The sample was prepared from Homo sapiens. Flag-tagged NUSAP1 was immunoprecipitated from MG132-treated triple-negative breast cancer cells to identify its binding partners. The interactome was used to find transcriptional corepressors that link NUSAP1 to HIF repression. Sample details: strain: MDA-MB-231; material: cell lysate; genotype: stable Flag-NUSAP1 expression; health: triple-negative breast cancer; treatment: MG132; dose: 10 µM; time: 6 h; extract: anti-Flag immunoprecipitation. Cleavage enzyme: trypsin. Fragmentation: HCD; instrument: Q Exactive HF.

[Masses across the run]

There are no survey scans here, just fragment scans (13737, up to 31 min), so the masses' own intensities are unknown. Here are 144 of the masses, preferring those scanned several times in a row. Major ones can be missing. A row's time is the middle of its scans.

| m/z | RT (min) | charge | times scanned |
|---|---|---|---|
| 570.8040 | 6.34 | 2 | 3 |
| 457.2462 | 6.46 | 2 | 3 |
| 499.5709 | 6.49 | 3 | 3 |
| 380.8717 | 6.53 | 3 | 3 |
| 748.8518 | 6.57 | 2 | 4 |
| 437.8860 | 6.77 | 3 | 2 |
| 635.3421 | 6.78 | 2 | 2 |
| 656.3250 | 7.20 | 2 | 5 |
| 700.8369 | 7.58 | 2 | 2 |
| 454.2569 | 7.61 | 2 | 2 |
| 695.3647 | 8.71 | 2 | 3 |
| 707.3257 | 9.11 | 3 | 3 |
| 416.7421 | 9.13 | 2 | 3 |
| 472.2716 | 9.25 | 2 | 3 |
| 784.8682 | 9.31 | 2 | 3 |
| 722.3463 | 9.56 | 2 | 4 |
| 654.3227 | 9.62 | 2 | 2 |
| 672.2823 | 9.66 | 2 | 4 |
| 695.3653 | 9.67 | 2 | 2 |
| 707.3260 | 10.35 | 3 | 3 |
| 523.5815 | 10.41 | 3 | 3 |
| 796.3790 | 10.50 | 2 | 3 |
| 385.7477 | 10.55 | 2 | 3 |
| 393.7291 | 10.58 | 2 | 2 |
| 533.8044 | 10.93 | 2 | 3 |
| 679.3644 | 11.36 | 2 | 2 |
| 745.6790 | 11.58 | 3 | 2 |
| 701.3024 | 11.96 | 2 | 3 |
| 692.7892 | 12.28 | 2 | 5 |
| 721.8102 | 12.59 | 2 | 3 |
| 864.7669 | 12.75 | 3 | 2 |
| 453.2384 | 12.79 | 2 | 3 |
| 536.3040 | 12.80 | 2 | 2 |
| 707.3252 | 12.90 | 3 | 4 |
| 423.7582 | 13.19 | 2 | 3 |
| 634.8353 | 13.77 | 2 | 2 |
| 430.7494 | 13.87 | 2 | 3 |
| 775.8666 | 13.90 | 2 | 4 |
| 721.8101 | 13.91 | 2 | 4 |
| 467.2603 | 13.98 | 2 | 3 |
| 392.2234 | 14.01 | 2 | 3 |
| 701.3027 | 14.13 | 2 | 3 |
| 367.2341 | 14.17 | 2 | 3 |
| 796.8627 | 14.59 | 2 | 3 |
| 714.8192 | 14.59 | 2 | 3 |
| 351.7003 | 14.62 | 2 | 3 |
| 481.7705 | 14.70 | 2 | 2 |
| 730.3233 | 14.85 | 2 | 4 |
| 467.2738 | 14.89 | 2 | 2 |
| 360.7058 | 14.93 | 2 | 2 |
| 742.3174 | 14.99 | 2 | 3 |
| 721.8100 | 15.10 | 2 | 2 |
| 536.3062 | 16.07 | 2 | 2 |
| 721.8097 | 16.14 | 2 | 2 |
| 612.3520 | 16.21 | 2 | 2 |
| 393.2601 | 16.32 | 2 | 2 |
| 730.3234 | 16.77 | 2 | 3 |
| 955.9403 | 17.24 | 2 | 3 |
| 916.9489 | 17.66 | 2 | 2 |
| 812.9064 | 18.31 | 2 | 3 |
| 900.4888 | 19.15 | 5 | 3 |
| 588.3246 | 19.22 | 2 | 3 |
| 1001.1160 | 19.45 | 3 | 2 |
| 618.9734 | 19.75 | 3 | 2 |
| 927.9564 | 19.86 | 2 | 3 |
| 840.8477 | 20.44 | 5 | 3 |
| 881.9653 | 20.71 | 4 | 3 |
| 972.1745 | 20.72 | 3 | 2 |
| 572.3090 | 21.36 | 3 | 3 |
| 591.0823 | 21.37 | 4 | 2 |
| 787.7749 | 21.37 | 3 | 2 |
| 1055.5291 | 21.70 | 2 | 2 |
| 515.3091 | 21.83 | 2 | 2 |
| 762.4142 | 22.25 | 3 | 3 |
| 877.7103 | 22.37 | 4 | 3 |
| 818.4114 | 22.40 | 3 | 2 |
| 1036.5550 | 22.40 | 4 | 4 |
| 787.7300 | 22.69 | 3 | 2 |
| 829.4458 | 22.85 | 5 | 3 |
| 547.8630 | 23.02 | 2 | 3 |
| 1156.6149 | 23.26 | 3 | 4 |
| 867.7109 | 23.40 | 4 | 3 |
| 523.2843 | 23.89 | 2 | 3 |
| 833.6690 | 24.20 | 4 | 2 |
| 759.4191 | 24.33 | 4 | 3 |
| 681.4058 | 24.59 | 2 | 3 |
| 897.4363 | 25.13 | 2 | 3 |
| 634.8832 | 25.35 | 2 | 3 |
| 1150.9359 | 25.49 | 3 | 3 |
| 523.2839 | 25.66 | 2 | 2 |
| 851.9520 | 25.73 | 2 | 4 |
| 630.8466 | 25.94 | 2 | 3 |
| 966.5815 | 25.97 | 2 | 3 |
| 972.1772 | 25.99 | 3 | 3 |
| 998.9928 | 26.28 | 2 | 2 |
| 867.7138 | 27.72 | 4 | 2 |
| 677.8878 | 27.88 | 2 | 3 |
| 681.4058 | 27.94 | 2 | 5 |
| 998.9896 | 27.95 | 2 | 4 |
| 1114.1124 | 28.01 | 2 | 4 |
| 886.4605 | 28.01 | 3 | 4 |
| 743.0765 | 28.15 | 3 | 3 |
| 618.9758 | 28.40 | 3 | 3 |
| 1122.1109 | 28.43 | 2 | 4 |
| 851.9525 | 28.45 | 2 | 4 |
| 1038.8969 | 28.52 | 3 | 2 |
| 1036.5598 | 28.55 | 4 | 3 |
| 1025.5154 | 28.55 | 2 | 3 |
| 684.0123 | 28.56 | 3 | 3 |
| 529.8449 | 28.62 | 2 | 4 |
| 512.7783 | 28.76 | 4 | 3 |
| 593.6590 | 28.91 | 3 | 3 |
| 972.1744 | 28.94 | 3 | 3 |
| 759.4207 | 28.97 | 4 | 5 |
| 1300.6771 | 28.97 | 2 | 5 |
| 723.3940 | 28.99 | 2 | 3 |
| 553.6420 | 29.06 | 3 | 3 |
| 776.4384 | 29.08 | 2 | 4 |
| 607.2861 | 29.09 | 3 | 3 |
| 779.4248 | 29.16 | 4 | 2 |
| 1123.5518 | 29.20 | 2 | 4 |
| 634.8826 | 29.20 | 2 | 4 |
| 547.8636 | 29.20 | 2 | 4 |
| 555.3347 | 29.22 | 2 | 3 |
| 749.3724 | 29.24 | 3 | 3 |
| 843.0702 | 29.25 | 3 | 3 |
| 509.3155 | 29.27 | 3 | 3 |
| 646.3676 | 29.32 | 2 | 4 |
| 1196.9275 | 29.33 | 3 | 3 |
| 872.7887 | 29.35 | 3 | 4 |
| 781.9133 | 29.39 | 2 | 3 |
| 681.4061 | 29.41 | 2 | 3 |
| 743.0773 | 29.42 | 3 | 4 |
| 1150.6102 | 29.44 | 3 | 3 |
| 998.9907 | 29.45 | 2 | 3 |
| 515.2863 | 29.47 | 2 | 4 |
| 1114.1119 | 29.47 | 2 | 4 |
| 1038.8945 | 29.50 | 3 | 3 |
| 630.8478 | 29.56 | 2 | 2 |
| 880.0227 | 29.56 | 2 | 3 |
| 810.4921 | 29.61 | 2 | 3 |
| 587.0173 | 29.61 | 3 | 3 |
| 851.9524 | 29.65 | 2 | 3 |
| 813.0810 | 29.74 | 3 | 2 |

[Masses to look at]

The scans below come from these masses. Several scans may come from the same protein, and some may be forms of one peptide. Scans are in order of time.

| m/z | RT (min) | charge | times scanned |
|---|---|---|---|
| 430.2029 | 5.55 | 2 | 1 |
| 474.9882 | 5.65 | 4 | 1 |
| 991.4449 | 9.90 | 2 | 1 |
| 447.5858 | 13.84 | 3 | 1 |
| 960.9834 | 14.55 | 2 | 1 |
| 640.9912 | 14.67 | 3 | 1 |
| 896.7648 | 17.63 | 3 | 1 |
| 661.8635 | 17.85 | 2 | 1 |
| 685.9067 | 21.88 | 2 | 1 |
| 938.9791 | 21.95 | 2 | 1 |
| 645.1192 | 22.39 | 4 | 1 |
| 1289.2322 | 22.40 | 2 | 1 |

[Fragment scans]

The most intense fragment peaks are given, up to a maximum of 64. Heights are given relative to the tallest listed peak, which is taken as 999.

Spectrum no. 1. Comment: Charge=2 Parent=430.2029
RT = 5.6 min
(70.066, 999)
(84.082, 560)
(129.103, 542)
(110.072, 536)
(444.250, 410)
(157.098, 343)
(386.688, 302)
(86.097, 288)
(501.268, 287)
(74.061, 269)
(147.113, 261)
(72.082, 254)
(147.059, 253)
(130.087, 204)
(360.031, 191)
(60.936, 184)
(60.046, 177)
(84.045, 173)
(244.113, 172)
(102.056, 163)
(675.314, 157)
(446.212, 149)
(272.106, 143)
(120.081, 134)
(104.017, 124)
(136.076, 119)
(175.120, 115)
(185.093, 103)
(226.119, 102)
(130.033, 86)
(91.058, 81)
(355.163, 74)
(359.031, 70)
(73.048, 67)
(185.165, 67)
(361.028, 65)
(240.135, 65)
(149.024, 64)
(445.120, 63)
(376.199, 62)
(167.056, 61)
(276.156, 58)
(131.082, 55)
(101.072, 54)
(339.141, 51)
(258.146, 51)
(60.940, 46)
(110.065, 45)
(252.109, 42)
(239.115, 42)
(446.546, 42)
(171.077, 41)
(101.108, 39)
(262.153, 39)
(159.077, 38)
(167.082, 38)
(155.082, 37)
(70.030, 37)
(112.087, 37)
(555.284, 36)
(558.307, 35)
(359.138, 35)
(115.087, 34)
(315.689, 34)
Candidates, best first:
1) SPC(pam)PQEK - probable
What each peak is: 147.113 -> y1 | 276.156 -> y2 | 501.268 -> y4 | 675.314 -> y5 | 386.688 -> y6(2+) | 185.093 -> b2 | 359.138 -> b3 | 129.103 -> y1-18 | 130.087 -> y1-17 | 258.146 -> y2-18 | 167.082 -> b2-18 | 60.046 -> a1 | 157.098 -> a2 | 355.163 -> int(PQE) | 70.066 -> P immonium | 84.045 -> E-18 immonium | 84.082 -> K-17 immonium | 101.072 -> Q immonium | 101.108 -> K immonium | 102.056 -> E immonium

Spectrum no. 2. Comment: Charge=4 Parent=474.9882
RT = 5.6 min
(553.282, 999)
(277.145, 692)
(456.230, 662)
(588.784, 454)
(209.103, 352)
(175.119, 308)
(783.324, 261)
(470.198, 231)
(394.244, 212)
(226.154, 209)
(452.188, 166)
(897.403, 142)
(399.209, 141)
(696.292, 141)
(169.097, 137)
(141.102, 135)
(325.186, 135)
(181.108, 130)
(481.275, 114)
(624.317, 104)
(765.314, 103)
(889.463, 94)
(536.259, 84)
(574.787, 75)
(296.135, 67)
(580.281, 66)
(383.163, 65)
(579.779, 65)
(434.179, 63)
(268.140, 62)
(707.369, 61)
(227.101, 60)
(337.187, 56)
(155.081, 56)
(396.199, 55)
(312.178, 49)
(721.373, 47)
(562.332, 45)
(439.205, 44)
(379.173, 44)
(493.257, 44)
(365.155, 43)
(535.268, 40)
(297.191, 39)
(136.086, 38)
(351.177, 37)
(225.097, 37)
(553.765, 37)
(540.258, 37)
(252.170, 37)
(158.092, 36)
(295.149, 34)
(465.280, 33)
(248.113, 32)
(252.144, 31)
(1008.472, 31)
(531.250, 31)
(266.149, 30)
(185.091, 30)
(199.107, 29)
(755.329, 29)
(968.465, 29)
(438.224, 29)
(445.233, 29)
Candidates, best first:
1) HASSSPESPKPAPAPGSHR - confident
What each peak is: 175.119 -> y1 | 312.178 -> y2 | 399.209 -> y3 | 456.230 -> y4 | 553.282 -> y5 | 277.145 -> y5(2+) | 624.317 -> y6 | 721.373 -> y7 | 889.463 -> y9 | 445.233 -> y9(2+) | 209.103 -> b2 | 296.135 -> b3 | 383.163 -> b4 | 470.198 -> b5 | 696.292 -> b7 | 783.324 -> b8 | 1008.472 -> b10 | 588.784 -> b12(2+) | 158.092 -> y1-17 | 295.149 -> y2-17 | 438.224 -> y4-18 | 439.205 -> y4-17 | 535.268 -> y5-18 | 536.259 -> y5-17 | 365.155 -> b4-18 | 452.188 -> b5-18 | 765.314 -> b8-18 | 579.779 -> b12-18(2+) | 181.108 -> a2 | 268.140 -> a3 | 755.329 -> a8 | 141.102 -> int(PA-28) | 155.081 -> int(PG) | 169.097 -> int(PA) | 185.091 -> int(SP) | 199.107 -> int(PE-28) | 225.097 -> int(SH) | 226.154 -> int(PK) | 227.101 -> int(PE) | 266.149 -> int(PAP) | 297.191 -> int(KPA) | 337.187 -> int(PAPA) | 379.173 -> int(PGSH) | 394.244 -> int(PKPA) | 562.332 -> int(PKPAPA) | 580.281 -> b12-18(2+)+i

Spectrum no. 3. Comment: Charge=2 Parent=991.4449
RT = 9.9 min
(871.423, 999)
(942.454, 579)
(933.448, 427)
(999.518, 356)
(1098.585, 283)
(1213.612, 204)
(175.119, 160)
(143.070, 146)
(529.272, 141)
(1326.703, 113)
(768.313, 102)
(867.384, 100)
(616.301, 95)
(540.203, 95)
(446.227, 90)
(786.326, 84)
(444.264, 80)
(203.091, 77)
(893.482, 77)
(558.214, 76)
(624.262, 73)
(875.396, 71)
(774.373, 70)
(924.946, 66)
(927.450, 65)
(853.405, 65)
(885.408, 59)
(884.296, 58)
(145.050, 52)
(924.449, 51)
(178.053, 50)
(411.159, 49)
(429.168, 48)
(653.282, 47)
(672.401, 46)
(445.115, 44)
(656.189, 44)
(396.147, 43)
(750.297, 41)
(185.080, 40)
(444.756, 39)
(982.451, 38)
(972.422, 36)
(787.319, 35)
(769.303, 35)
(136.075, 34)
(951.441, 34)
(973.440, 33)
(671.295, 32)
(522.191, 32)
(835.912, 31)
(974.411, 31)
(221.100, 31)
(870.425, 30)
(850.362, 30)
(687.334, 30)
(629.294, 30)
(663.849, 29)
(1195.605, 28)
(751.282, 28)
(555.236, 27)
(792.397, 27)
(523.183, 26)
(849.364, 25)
Candidates, best first:
1) SGS(ph)SQELDVKPSASPQER - possible
2) S(ph)GSSQELDVKPSASPQER - unlikely
3) SGSS(ph)QELDVKPSASPQER - unlikely
What each peak is under the best match: 175.119 -> y1 | 529.272 -> y4 | 616.301 -> y5 | 687.334 -> y6 | 774.373 -> y7 | 871.423 -> y8 | 999.518 -> y9 | 1098.585 -> y10 | 1213.612 -> y11 | 1326.703 -> y12 | 663.849 -> y12(2+) | 792.397 -> y14(2+) | 835.912 -> y15(2+) | 656.189 -> b6 | 884.296 -> b8 | 853.405 -> y8-18 | 1195.605 -> y11-18 | 870.425 -> y16-98(2+) | 429.168 -> b5-98 | 558.214 -> b6-98 | 671.295 -> b7-98 | 786.326 -> b8-98 | 942.454 -> p-98(2+) | 982.451 -> p-18(2+)

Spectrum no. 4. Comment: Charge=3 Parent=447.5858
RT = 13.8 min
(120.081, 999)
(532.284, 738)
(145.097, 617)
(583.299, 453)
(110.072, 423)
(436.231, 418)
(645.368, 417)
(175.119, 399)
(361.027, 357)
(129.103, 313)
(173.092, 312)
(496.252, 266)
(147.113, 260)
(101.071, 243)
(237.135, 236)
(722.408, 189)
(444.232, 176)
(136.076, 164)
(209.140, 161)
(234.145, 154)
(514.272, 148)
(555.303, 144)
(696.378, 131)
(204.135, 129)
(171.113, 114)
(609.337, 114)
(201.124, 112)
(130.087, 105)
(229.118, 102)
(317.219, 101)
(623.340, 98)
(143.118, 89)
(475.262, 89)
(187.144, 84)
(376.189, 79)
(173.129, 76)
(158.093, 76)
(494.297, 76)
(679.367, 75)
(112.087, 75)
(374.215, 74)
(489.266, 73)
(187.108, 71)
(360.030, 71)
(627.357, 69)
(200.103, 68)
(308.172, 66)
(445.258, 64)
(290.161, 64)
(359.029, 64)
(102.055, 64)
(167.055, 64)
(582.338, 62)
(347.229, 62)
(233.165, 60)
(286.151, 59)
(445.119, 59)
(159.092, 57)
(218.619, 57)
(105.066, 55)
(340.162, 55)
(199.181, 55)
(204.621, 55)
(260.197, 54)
Candidates, best first:
1) HVAQFLIGTAQR - confident
What each peak is: 175.119 -> y1 | 374.215 -> y3 | 475.262 -> y4 | 532.284 -> y5 | 645.368 -> y6 | 237.135 -> b2 | 308.172 -> b3 | 436.231 -> b4 | 218.619 -> b4(2+) | 583.299 -> b5 | 696.378 -> b6 | 158.093 -> y1-17 | 286.151 -> y2-17 | 514.272 -> y5-18 | 627.357 -> y6-18 | 290.161 -> b3-18 | 209.140 -> a2 | 555.303 -> a5 | 143.118 -> int(VA-28) | 171.113 -> int(VA) | 200.103 -> int(AQ) | 101.071 -> Q immonium | 110.072 -> H immonium | 112.087 -> R-17 immonium | 120.081 -> F immonium
Apparently also in the isolation window: TAVEFLSK/2 at m/z 447.75, with 147.113 -> y1 | 173.092 -> b2 | 234.145 -> y2 | 347.229 -> y3 | 494.297 -> y4 | 623.340 -> y5 | 722.408 -> y6

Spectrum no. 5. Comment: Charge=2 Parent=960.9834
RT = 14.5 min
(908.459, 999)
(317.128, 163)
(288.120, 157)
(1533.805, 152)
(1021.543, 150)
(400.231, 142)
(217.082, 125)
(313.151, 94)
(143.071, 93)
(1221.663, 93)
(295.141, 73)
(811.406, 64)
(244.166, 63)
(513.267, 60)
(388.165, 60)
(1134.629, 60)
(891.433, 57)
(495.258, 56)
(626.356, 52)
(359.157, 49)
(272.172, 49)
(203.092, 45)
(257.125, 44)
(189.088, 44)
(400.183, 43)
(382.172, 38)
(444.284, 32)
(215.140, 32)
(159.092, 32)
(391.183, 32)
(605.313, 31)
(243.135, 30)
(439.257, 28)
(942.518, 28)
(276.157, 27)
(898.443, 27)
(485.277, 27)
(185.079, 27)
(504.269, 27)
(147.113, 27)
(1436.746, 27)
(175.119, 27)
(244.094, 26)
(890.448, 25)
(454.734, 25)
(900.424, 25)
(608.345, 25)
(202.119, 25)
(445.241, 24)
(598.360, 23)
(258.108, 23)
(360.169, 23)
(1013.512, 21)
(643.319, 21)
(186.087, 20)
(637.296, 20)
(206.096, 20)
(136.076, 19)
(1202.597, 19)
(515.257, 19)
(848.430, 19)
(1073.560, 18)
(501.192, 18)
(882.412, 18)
Candidates, best first:
1) MGQAPSQSLLPPAQDQPR - confident
What each peak is: 175.119 -> y1 | 272.172 -> y2 | 400.231 -> y3 | 515.257 -> y4 | 643.319 -> y5 | 811.406 -> y7 | 908.459 -> y8 | 1021.543 -> y9 | 1134.629 -> y10 | 1221.663 -> y11 | 1436.746 -> y13 | 1533.805 -> y14 | 317.128 -> b3 | 388.165 -> b4 | 900.424 -> b9 | 1013.512 -> b10 | 890.448 -> y8-18 | 891.433 -> y8-17 | 882.412 -> b9-18 | 360.169 -> a4 | 186.087 -> int(GQ) | 244.094 -> int(QD) | 257.125 -> int(GQA) | 295.141 -> int(PSQ-18) | 313.151 -> int(PSQ) | 400.183 -> int(PSQS) | 513.267 -> int(PSQSL) | 626.356 -> int(PSQSLL) | 637.296 -> int(PPAQDQ)

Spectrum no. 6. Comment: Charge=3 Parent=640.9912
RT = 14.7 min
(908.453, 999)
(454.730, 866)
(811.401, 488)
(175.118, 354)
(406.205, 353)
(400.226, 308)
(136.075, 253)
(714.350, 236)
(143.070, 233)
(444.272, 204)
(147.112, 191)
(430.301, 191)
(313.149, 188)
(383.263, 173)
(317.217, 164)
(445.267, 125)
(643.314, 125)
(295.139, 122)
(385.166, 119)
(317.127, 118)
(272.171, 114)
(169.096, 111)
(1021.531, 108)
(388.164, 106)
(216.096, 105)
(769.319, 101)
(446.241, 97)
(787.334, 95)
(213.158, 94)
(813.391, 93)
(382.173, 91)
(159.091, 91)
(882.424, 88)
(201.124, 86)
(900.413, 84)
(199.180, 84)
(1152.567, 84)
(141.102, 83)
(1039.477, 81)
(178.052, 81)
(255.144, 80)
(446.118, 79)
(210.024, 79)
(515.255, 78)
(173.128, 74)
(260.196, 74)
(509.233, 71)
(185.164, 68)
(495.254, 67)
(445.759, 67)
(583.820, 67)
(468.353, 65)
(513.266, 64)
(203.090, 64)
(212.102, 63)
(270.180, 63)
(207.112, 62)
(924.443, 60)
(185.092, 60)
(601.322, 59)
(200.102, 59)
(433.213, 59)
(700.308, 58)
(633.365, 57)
The same neutral mass as scan 5, at another charge and at about the same time. Recurring here: that scan's y1, y2, y3, y4, y5, y7, y8 and y9.
Candidates, best first:
1) MGQAPSQSLLPPAQDQPR - confident
What each peak is: 175.118 -> y1 | 272.171 -> y2 | 400.226 -> y3 | 515.255 -> y4 | 643.314 -> y5 | 714.350 -> y6 | 811.401 -> y7 | 406.205 -> y7(2+) | 908.453 -> y8 | 454.730 -> y8(2+) | 1021.531 -> y9 | 317.127 -> b3 | 388.164 -> b4 | 700.308 -> b7 | 787.334 -> b8 | 900.413 -> b9 | 255.144 -> y2-17 | 769.319 -> b8-18 | 141.102 -> int(AP-28) | 169.096 -> int(AP) | 173.128 -> int(SL-28) | 185.092 -> int(PS) | 200.102 -> int(QA) | 201.124 -> int(SL) | 216.096 -> int(SQ) | 295.139 -> int(PSQ-18) | 313.149 -> int(PSQ) | 509.233 -> int(PPAQD) | 513.266 -> int(PSQSL)

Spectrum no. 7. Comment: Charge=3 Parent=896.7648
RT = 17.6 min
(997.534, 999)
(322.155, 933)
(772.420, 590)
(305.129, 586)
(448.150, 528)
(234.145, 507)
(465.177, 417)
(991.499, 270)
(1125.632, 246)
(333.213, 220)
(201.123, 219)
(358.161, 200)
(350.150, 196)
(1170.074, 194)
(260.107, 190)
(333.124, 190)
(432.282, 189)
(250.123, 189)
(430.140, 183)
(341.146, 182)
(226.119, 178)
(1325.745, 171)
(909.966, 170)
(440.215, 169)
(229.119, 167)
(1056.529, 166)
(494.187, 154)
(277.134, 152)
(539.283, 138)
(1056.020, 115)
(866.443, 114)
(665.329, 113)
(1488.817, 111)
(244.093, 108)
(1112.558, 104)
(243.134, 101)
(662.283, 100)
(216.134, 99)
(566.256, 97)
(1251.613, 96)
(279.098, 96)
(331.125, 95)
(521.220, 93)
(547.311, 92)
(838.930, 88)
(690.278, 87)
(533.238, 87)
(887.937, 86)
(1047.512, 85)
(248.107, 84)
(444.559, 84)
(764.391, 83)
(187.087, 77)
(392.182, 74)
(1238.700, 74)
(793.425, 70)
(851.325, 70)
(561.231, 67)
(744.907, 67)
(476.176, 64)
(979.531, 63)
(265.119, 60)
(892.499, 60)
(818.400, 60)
Candidates, best first:
1) WYDLEYSNEYSLKPQPQDVVSK - confident
What each peak is: 234.145 -> y2 | 333.213 -> y3 | 432.282 -> y4 | 547.311 -> y5 | 772.420 -> y7 | 997.534 -> y9 | 1125.632 -> y10 | 1238.700 -> y11 | 1325.745 -> y12 | 1488.817 -> y13 | 744.907 -> y13(2+) | 866.443 -> y15(2+) | 909.966 -> y16(2+) | 991.499 -> y17(2+) | 1056.020 -> y18(2+) | 1112.558 -> y19(2+) | 1170.074 -> y20(2+) | 1251.613 -> y21(2+) | 350.150 -> b2 | 465.177 -> b3 | 216.134 -> y2-18 | 1047.512 -> y18-17(2+) | 322.155 -> a2 | 201.123 -> int(SL) | 226.119 -> int(PQ) | 229.119 -> int(DL) | 243.134 -> int(LE) | 244.093 -> int(NE) | 279.098 -> int(YD) | 331.125 -> int(SNE) | 341.146 -> int(PQD) | 358.161 -> int(DLE) | 392.182 -> int(YDL) | 440.215 -> int(PQDV) | 494.187 -> int(EYSN) | 539.283 -> int(PQDVV) | 566.256 -> int(PQPQD) | 665.329 -> int(PQPQDV) | 1056.529 -> y18(2+)+i

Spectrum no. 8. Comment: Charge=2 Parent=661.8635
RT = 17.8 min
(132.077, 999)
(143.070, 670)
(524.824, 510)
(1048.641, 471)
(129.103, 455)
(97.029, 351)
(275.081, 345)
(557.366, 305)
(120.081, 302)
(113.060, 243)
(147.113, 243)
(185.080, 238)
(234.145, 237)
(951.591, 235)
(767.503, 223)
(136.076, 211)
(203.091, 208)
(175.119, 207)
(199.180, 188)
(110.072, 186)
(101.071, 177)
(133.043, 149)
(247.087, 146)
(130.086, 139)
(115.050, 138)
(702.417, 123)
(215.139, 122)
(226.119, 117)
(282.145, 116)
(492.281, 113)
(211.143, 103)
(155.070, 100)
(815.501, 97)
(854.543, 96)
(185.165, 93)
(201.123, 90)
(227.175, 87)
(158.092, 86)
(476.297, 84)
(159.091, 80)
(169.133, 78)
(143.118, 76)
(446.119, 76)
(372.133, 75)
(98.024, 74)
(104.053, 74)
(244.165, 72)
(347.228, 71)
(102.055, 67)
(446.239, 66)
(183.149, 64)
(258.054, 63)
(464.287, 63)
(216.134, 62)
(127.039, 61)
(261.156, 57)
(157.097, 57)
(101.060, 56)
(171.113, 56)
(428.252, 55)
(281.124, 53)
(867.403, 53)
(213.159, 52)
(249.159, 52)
Candidates, best first:
1) NC(cam)PPSPLPLISK - confident
What each peak is: 147.113 -> y1 | 234.145 -> y2 | 347.228 -> y3 | 557.366 -> y5 | 767.503 -> y7 | 854.543 -> y8 | 951.591 -> y9 | 476.297 -> y9(2+) | 1048.641 -> y10 | 524.824 -> y10(2+) | 275.081 -> b2 | 372.133 -> b3 | 129.103 -> y1-18 | 130.086 -> y1-17 | 216.134 -> y2-18 | 258.054 -> b2-17 | 247.087 -> a2 | 282.145 -> int(PPS) | 492.281 -> int(PPSPL) | 133.043 -> C(cam) immonium

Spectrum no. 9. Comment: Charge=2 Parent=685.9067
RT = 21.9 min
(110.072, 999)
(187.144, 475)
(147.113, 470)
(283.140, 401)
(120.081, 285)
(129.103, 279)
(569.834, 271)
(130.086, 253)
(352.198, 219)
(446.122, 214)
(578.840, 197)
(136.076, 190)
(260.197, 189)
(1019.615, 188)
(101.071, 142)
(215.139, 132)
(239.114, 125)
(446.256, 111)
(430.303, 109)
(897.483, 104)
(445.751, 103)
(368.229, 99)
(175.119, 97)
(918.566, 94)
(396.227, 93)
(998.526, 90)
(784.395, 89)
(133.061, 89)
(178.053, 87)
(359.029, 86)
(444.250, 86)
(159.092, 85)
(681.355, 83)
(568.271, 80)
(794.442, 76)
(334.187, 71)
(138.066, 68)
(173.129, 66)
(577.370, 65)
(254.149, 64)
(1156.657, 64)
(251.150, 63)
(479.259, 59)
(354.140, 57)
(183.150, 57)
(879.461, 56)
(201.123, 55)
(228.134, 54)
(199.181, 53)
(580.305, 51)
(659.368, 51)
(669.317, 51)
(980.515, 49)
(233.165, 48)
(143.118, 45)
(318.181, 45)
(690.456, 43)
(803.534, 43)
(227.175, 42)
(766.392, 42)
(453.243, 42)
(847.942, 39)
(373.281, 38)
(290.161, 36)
Candidates, best first:
1) TLHTDILFGLIK - confident
What each peak is: 147.113 -> y1 | 260.197 -> y2 | 373.281 -> y3 | 430.303 -> y4 | 577.370 -> y5 | 690.456 -> y6 | 803.534 -> y7 | 918.566 -> y8 | 1019.615 -> y9 | 1156.657 -> y10 | 578.840 -> y10(2+) | 215.139 -> b2 | 352.198 -> b3 | 453.243 -> b4 | 568.271 -> b5 | 681.355 -> b6 | 794.442 -> b7 | 998.526 -> b9 | 129.103 -> y1-18 | 130.086 -> y1-17 | 569.834 -> y10-18(2+) | 334.187 -> b3-18 | 980.515 -> b9-18 | 187.144 -> a2 | 199.181 -> int(IL-28) | 227.175 -> int(IL) | 239.114 -> int(HT) | 251.150 -> int(LH) | 318.181 -> int(LFG) | 354.140 -> int(HTD) | 110.072 -> H immonium | 120.081 -> F immonium

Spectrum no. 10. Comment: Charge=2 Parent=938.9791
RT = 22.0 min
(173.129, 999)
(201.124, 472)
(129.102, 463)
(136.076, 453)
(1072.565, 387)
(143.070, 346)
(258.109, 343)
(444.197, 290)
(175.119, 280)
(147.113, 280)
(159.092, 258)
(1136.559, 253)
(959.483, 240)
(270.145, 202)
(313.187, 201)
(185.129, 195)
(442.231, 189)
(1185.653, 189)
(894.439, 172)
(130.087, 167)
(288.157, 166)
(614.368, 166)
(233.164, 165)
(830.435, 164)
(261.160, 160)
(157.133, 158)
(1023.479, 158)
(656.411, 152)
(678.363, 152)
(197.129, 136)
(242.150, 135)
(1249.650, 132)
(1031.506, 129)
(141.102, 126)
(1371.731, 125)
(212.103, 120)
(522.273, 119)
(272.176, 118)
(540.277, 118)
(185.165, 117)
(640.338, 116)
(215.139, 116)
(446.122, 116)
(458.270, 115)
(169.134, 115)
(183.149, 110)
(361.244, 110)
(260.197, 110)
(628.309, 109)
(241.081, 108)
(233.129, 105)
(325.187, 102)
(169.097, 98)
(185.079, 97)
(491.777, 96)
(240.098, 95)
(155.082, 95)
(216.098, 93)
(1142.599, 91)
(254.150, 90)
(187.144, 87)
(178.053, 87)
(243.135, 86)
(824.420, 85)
Candidates, best first:
1) ALQEWILETDGVSLM(ox)R - confident
What each peak is: 175.119 -> y1 | 522.273 -> y4 | 678.363 -> y6 | 894.439 -> y8 | 1023.479 -> y9 | 1136.559 -> y10 | 1249.650 -> y11 | 185.129 -> b2 | 313.187 -> b3 | 442.231 -> b4 | 628.309 -> b5 | 458.270 -> y4-64 | 830.435 -> y8-64 | 959.483 -> y9-64 | 1072.565 -> y10-64 | 1185.653 -> y11-64 | 1371.731 -> y12-64 | 157.133 -> a2 | 159.092 -> W immonium

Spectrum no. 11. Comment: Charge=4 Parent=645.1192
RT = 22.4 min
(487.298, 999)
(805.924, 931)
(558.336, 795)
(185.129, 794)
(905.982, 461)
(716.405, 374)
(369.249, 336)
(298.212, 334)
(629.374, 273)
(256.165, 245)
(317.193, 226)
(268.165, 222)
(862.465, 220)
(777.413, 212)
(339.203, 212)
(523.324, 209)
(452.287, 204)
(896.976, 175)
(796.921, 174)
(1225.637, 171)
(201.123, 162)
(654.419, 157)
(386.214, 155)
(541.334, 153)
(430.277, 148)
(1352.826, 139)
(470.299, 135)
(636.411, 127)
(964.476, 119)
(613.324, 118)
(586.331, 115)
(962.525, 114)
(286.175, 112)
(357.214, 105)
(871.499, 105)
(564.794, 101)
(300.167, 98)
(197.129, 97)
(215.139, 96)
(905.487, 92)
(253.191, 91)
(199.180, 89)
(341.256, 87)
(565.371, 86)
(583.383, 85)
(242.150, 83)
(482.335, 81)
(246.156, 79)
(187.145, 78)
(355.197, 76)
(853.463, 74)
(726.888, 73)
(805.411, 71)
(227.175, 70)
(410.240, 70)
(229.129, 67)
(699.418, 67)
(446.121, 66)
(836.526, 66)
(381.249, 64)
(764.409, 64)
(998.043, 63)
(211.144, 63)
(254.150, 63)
Candidates, best first:
1) IALALTAISLGTARPPPSMSAAGLAAR - confident
What each peak is: 246.156 -> y2 | 317.193 -> y3 | 430.277 -> y4 | 487.298 -> y5 | 558.336 -> y6 | 629.374 -> y7 | 716.405 -> y8 | 564.794 -> y12(2+) | 1225.637 -> y13 | 613.324 -> y13(2+) | 726.888 -> y15(2+) | 777.413 -> y16(2+) | 805.924 -> y17(2+) | 862.465 -> y18(2+) | 905.982 -> y19(2+) | 962.525 -> y20(2+) | 998.043 -> y21(2+) | 185.129 -> b2 | 298.212 -> b3 | 369.249 -> b4 | 482.335 -> b5 | 583.383 -> b6 | 654.419 -> b7 | 1352.826 -> b14 | 229.129 -> y2-17 | 300.167 -> y3-17 | 796.921 -> y17-18(2+) | 853.463 -> y18-18(2+) | 896.976 -> y19-18(2+) | 565.371 -> b6-18 | 636.411 -> b7-18 | 836.526 -> b9-18 | 341.256 -> a4 | 187.145 -> int(LT-28) | 197.129 -> int(LT-18) | 201.123 -> int(IS) | 215.139 -> int(LT) | 242.150 -> int(AGL) | 256.165 -> int(ALA) | 268.165 -> int(ALT-18) | 286.175 -> int(ALT) | 357.214 -> int(ALTA) | 386.214 -> int(GTAR)

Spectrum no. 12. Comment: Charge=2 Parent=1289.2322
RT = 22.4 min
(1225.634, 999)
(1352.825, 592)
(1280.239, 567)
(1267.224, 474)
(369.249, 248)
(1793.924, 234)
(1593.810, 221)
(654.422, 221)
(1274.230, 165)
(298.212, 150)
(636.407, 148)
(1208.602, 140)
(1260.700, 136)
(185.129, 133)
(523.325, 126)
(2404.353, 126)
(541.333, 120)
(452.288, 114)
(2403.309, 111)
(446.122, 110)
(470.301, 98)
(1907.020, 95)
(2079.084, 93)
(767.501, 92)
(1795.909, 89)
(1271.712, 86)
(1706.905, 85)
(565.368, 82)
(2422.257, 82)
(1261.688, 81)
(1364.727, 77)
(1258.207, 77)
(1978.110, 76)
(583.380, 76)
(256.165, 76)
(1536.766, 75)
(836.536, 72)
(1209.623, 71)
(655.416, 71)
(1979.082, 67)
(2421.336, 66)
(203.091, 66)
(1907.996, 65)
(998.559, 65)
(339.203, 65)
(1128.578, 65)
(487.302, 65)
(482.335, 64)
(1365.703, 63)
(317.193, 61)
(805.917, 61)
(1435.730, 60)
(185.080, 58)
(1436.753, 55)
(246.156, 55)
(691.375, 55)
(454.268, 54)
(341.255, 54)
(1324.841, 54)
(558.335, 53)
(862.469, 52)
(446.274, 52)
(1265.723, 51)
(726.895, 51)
The same neutral mass as scan 11, in a different charge state and at about the same time. Recurring here: that scan's y2, y3, y5, y6, y13, y15(2+), y17(2+) and y18(2+).
Candidates, best first:
1) IALALTAISLGTARPPPSMSAAGLAAR - confident
What each peak is: 246.156 -> y2 | 317.193 -> y3 | 487.302 -> y5 | 558.335 -> y6 | 1128.578 -> y12 | 1225.634 -> y13 | 691.375 -> y14(2+) | 726.895 -> y15(2+) | 805.917 -> y17(2+) | 862.469 -> y18(2+) | 185.129 -> b2 | 298.212 -> b3 | 369.249 -> b4 | 482.335 -> b5 | 583.380 -> b6 | 654.422 -> b7 | 767.501 -> b8 | 1352.825 -> b14 | 2403.309 -> b26 | 1208.602 -> y13-17 | 1364.727 -> y14-17 | 1435.730 -> y15-17 | 1593.810 -> y17-17 | 1706.905 -> y18-17 | 1793.924 -> y19-17 | 1907.020 -> y20-17 | 2079.084 -> y22-17 | 565.368 -> b6-18 | 636.407 -> b7-18 | 836.536 -> b9-18 | 341.255 -> a4 | 1280.239 -> p-18(2+) | 256.165 -> int(ALA)

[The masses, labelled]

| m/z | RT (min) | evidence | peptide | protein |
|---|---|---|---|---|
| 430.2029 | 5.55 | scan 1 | SPC(pam)PQEK | SRRM2 |
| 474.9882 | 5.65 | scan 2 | HASSSPESPKPAPAPGSHR | SRRM2 |
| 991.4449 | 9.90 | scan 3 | SGS(ph)SQELDVKPSASPQER (site uncertain) | SRRM2 |
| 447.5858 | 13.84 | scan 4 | HVAQFLIGTAQR | DHX16 |
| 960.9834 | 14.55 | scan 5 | MGQAPSQSLLPPAQDQPR | SRRM2 |
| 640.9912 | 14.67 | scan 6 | MGQAPSQSLLPPAQDQPR | SRRM2 |
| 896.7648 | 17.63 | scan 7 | WYDLEYSNEYSLKPQPQDVVSK | CEBPZ |
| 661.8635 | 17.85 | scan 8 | NC(cam)PPSPLPLISK | MAP7D3 |
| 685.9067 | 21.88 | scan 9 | TLHTDILFGLIK | DHX16 |
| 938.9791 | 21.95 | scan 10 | ALQEWILETDGVSLM(ox)R | POLR2A |
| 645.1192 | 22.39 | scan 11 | IALALTAISLGTARPPPSMSAAGLAAR | SRRM2 |
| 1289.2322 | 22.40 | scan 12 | IALALTAISLGTARPPPSMSAAGLAAR | SRRM2 |

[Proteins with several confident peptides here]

- Scans 1, 2, 3, 5, 6, 11 and 12: 5 peptides of Serine/arginine repetitive matrix protein 2 (SRRM2, Q9UQ35). These scans cover residues 433-451, 1014-1020, 1539-1556, 2181-2207 and 2431-2448 of its 2752 residues.
- Scans 4 and 9: 2 peptides of Pre-mRNA-splicing factor ATP-dependent RNA helicase DHX16 (DHX16, O60231). These scans cover residues 25-36 and 526-537 of its 1041 residues.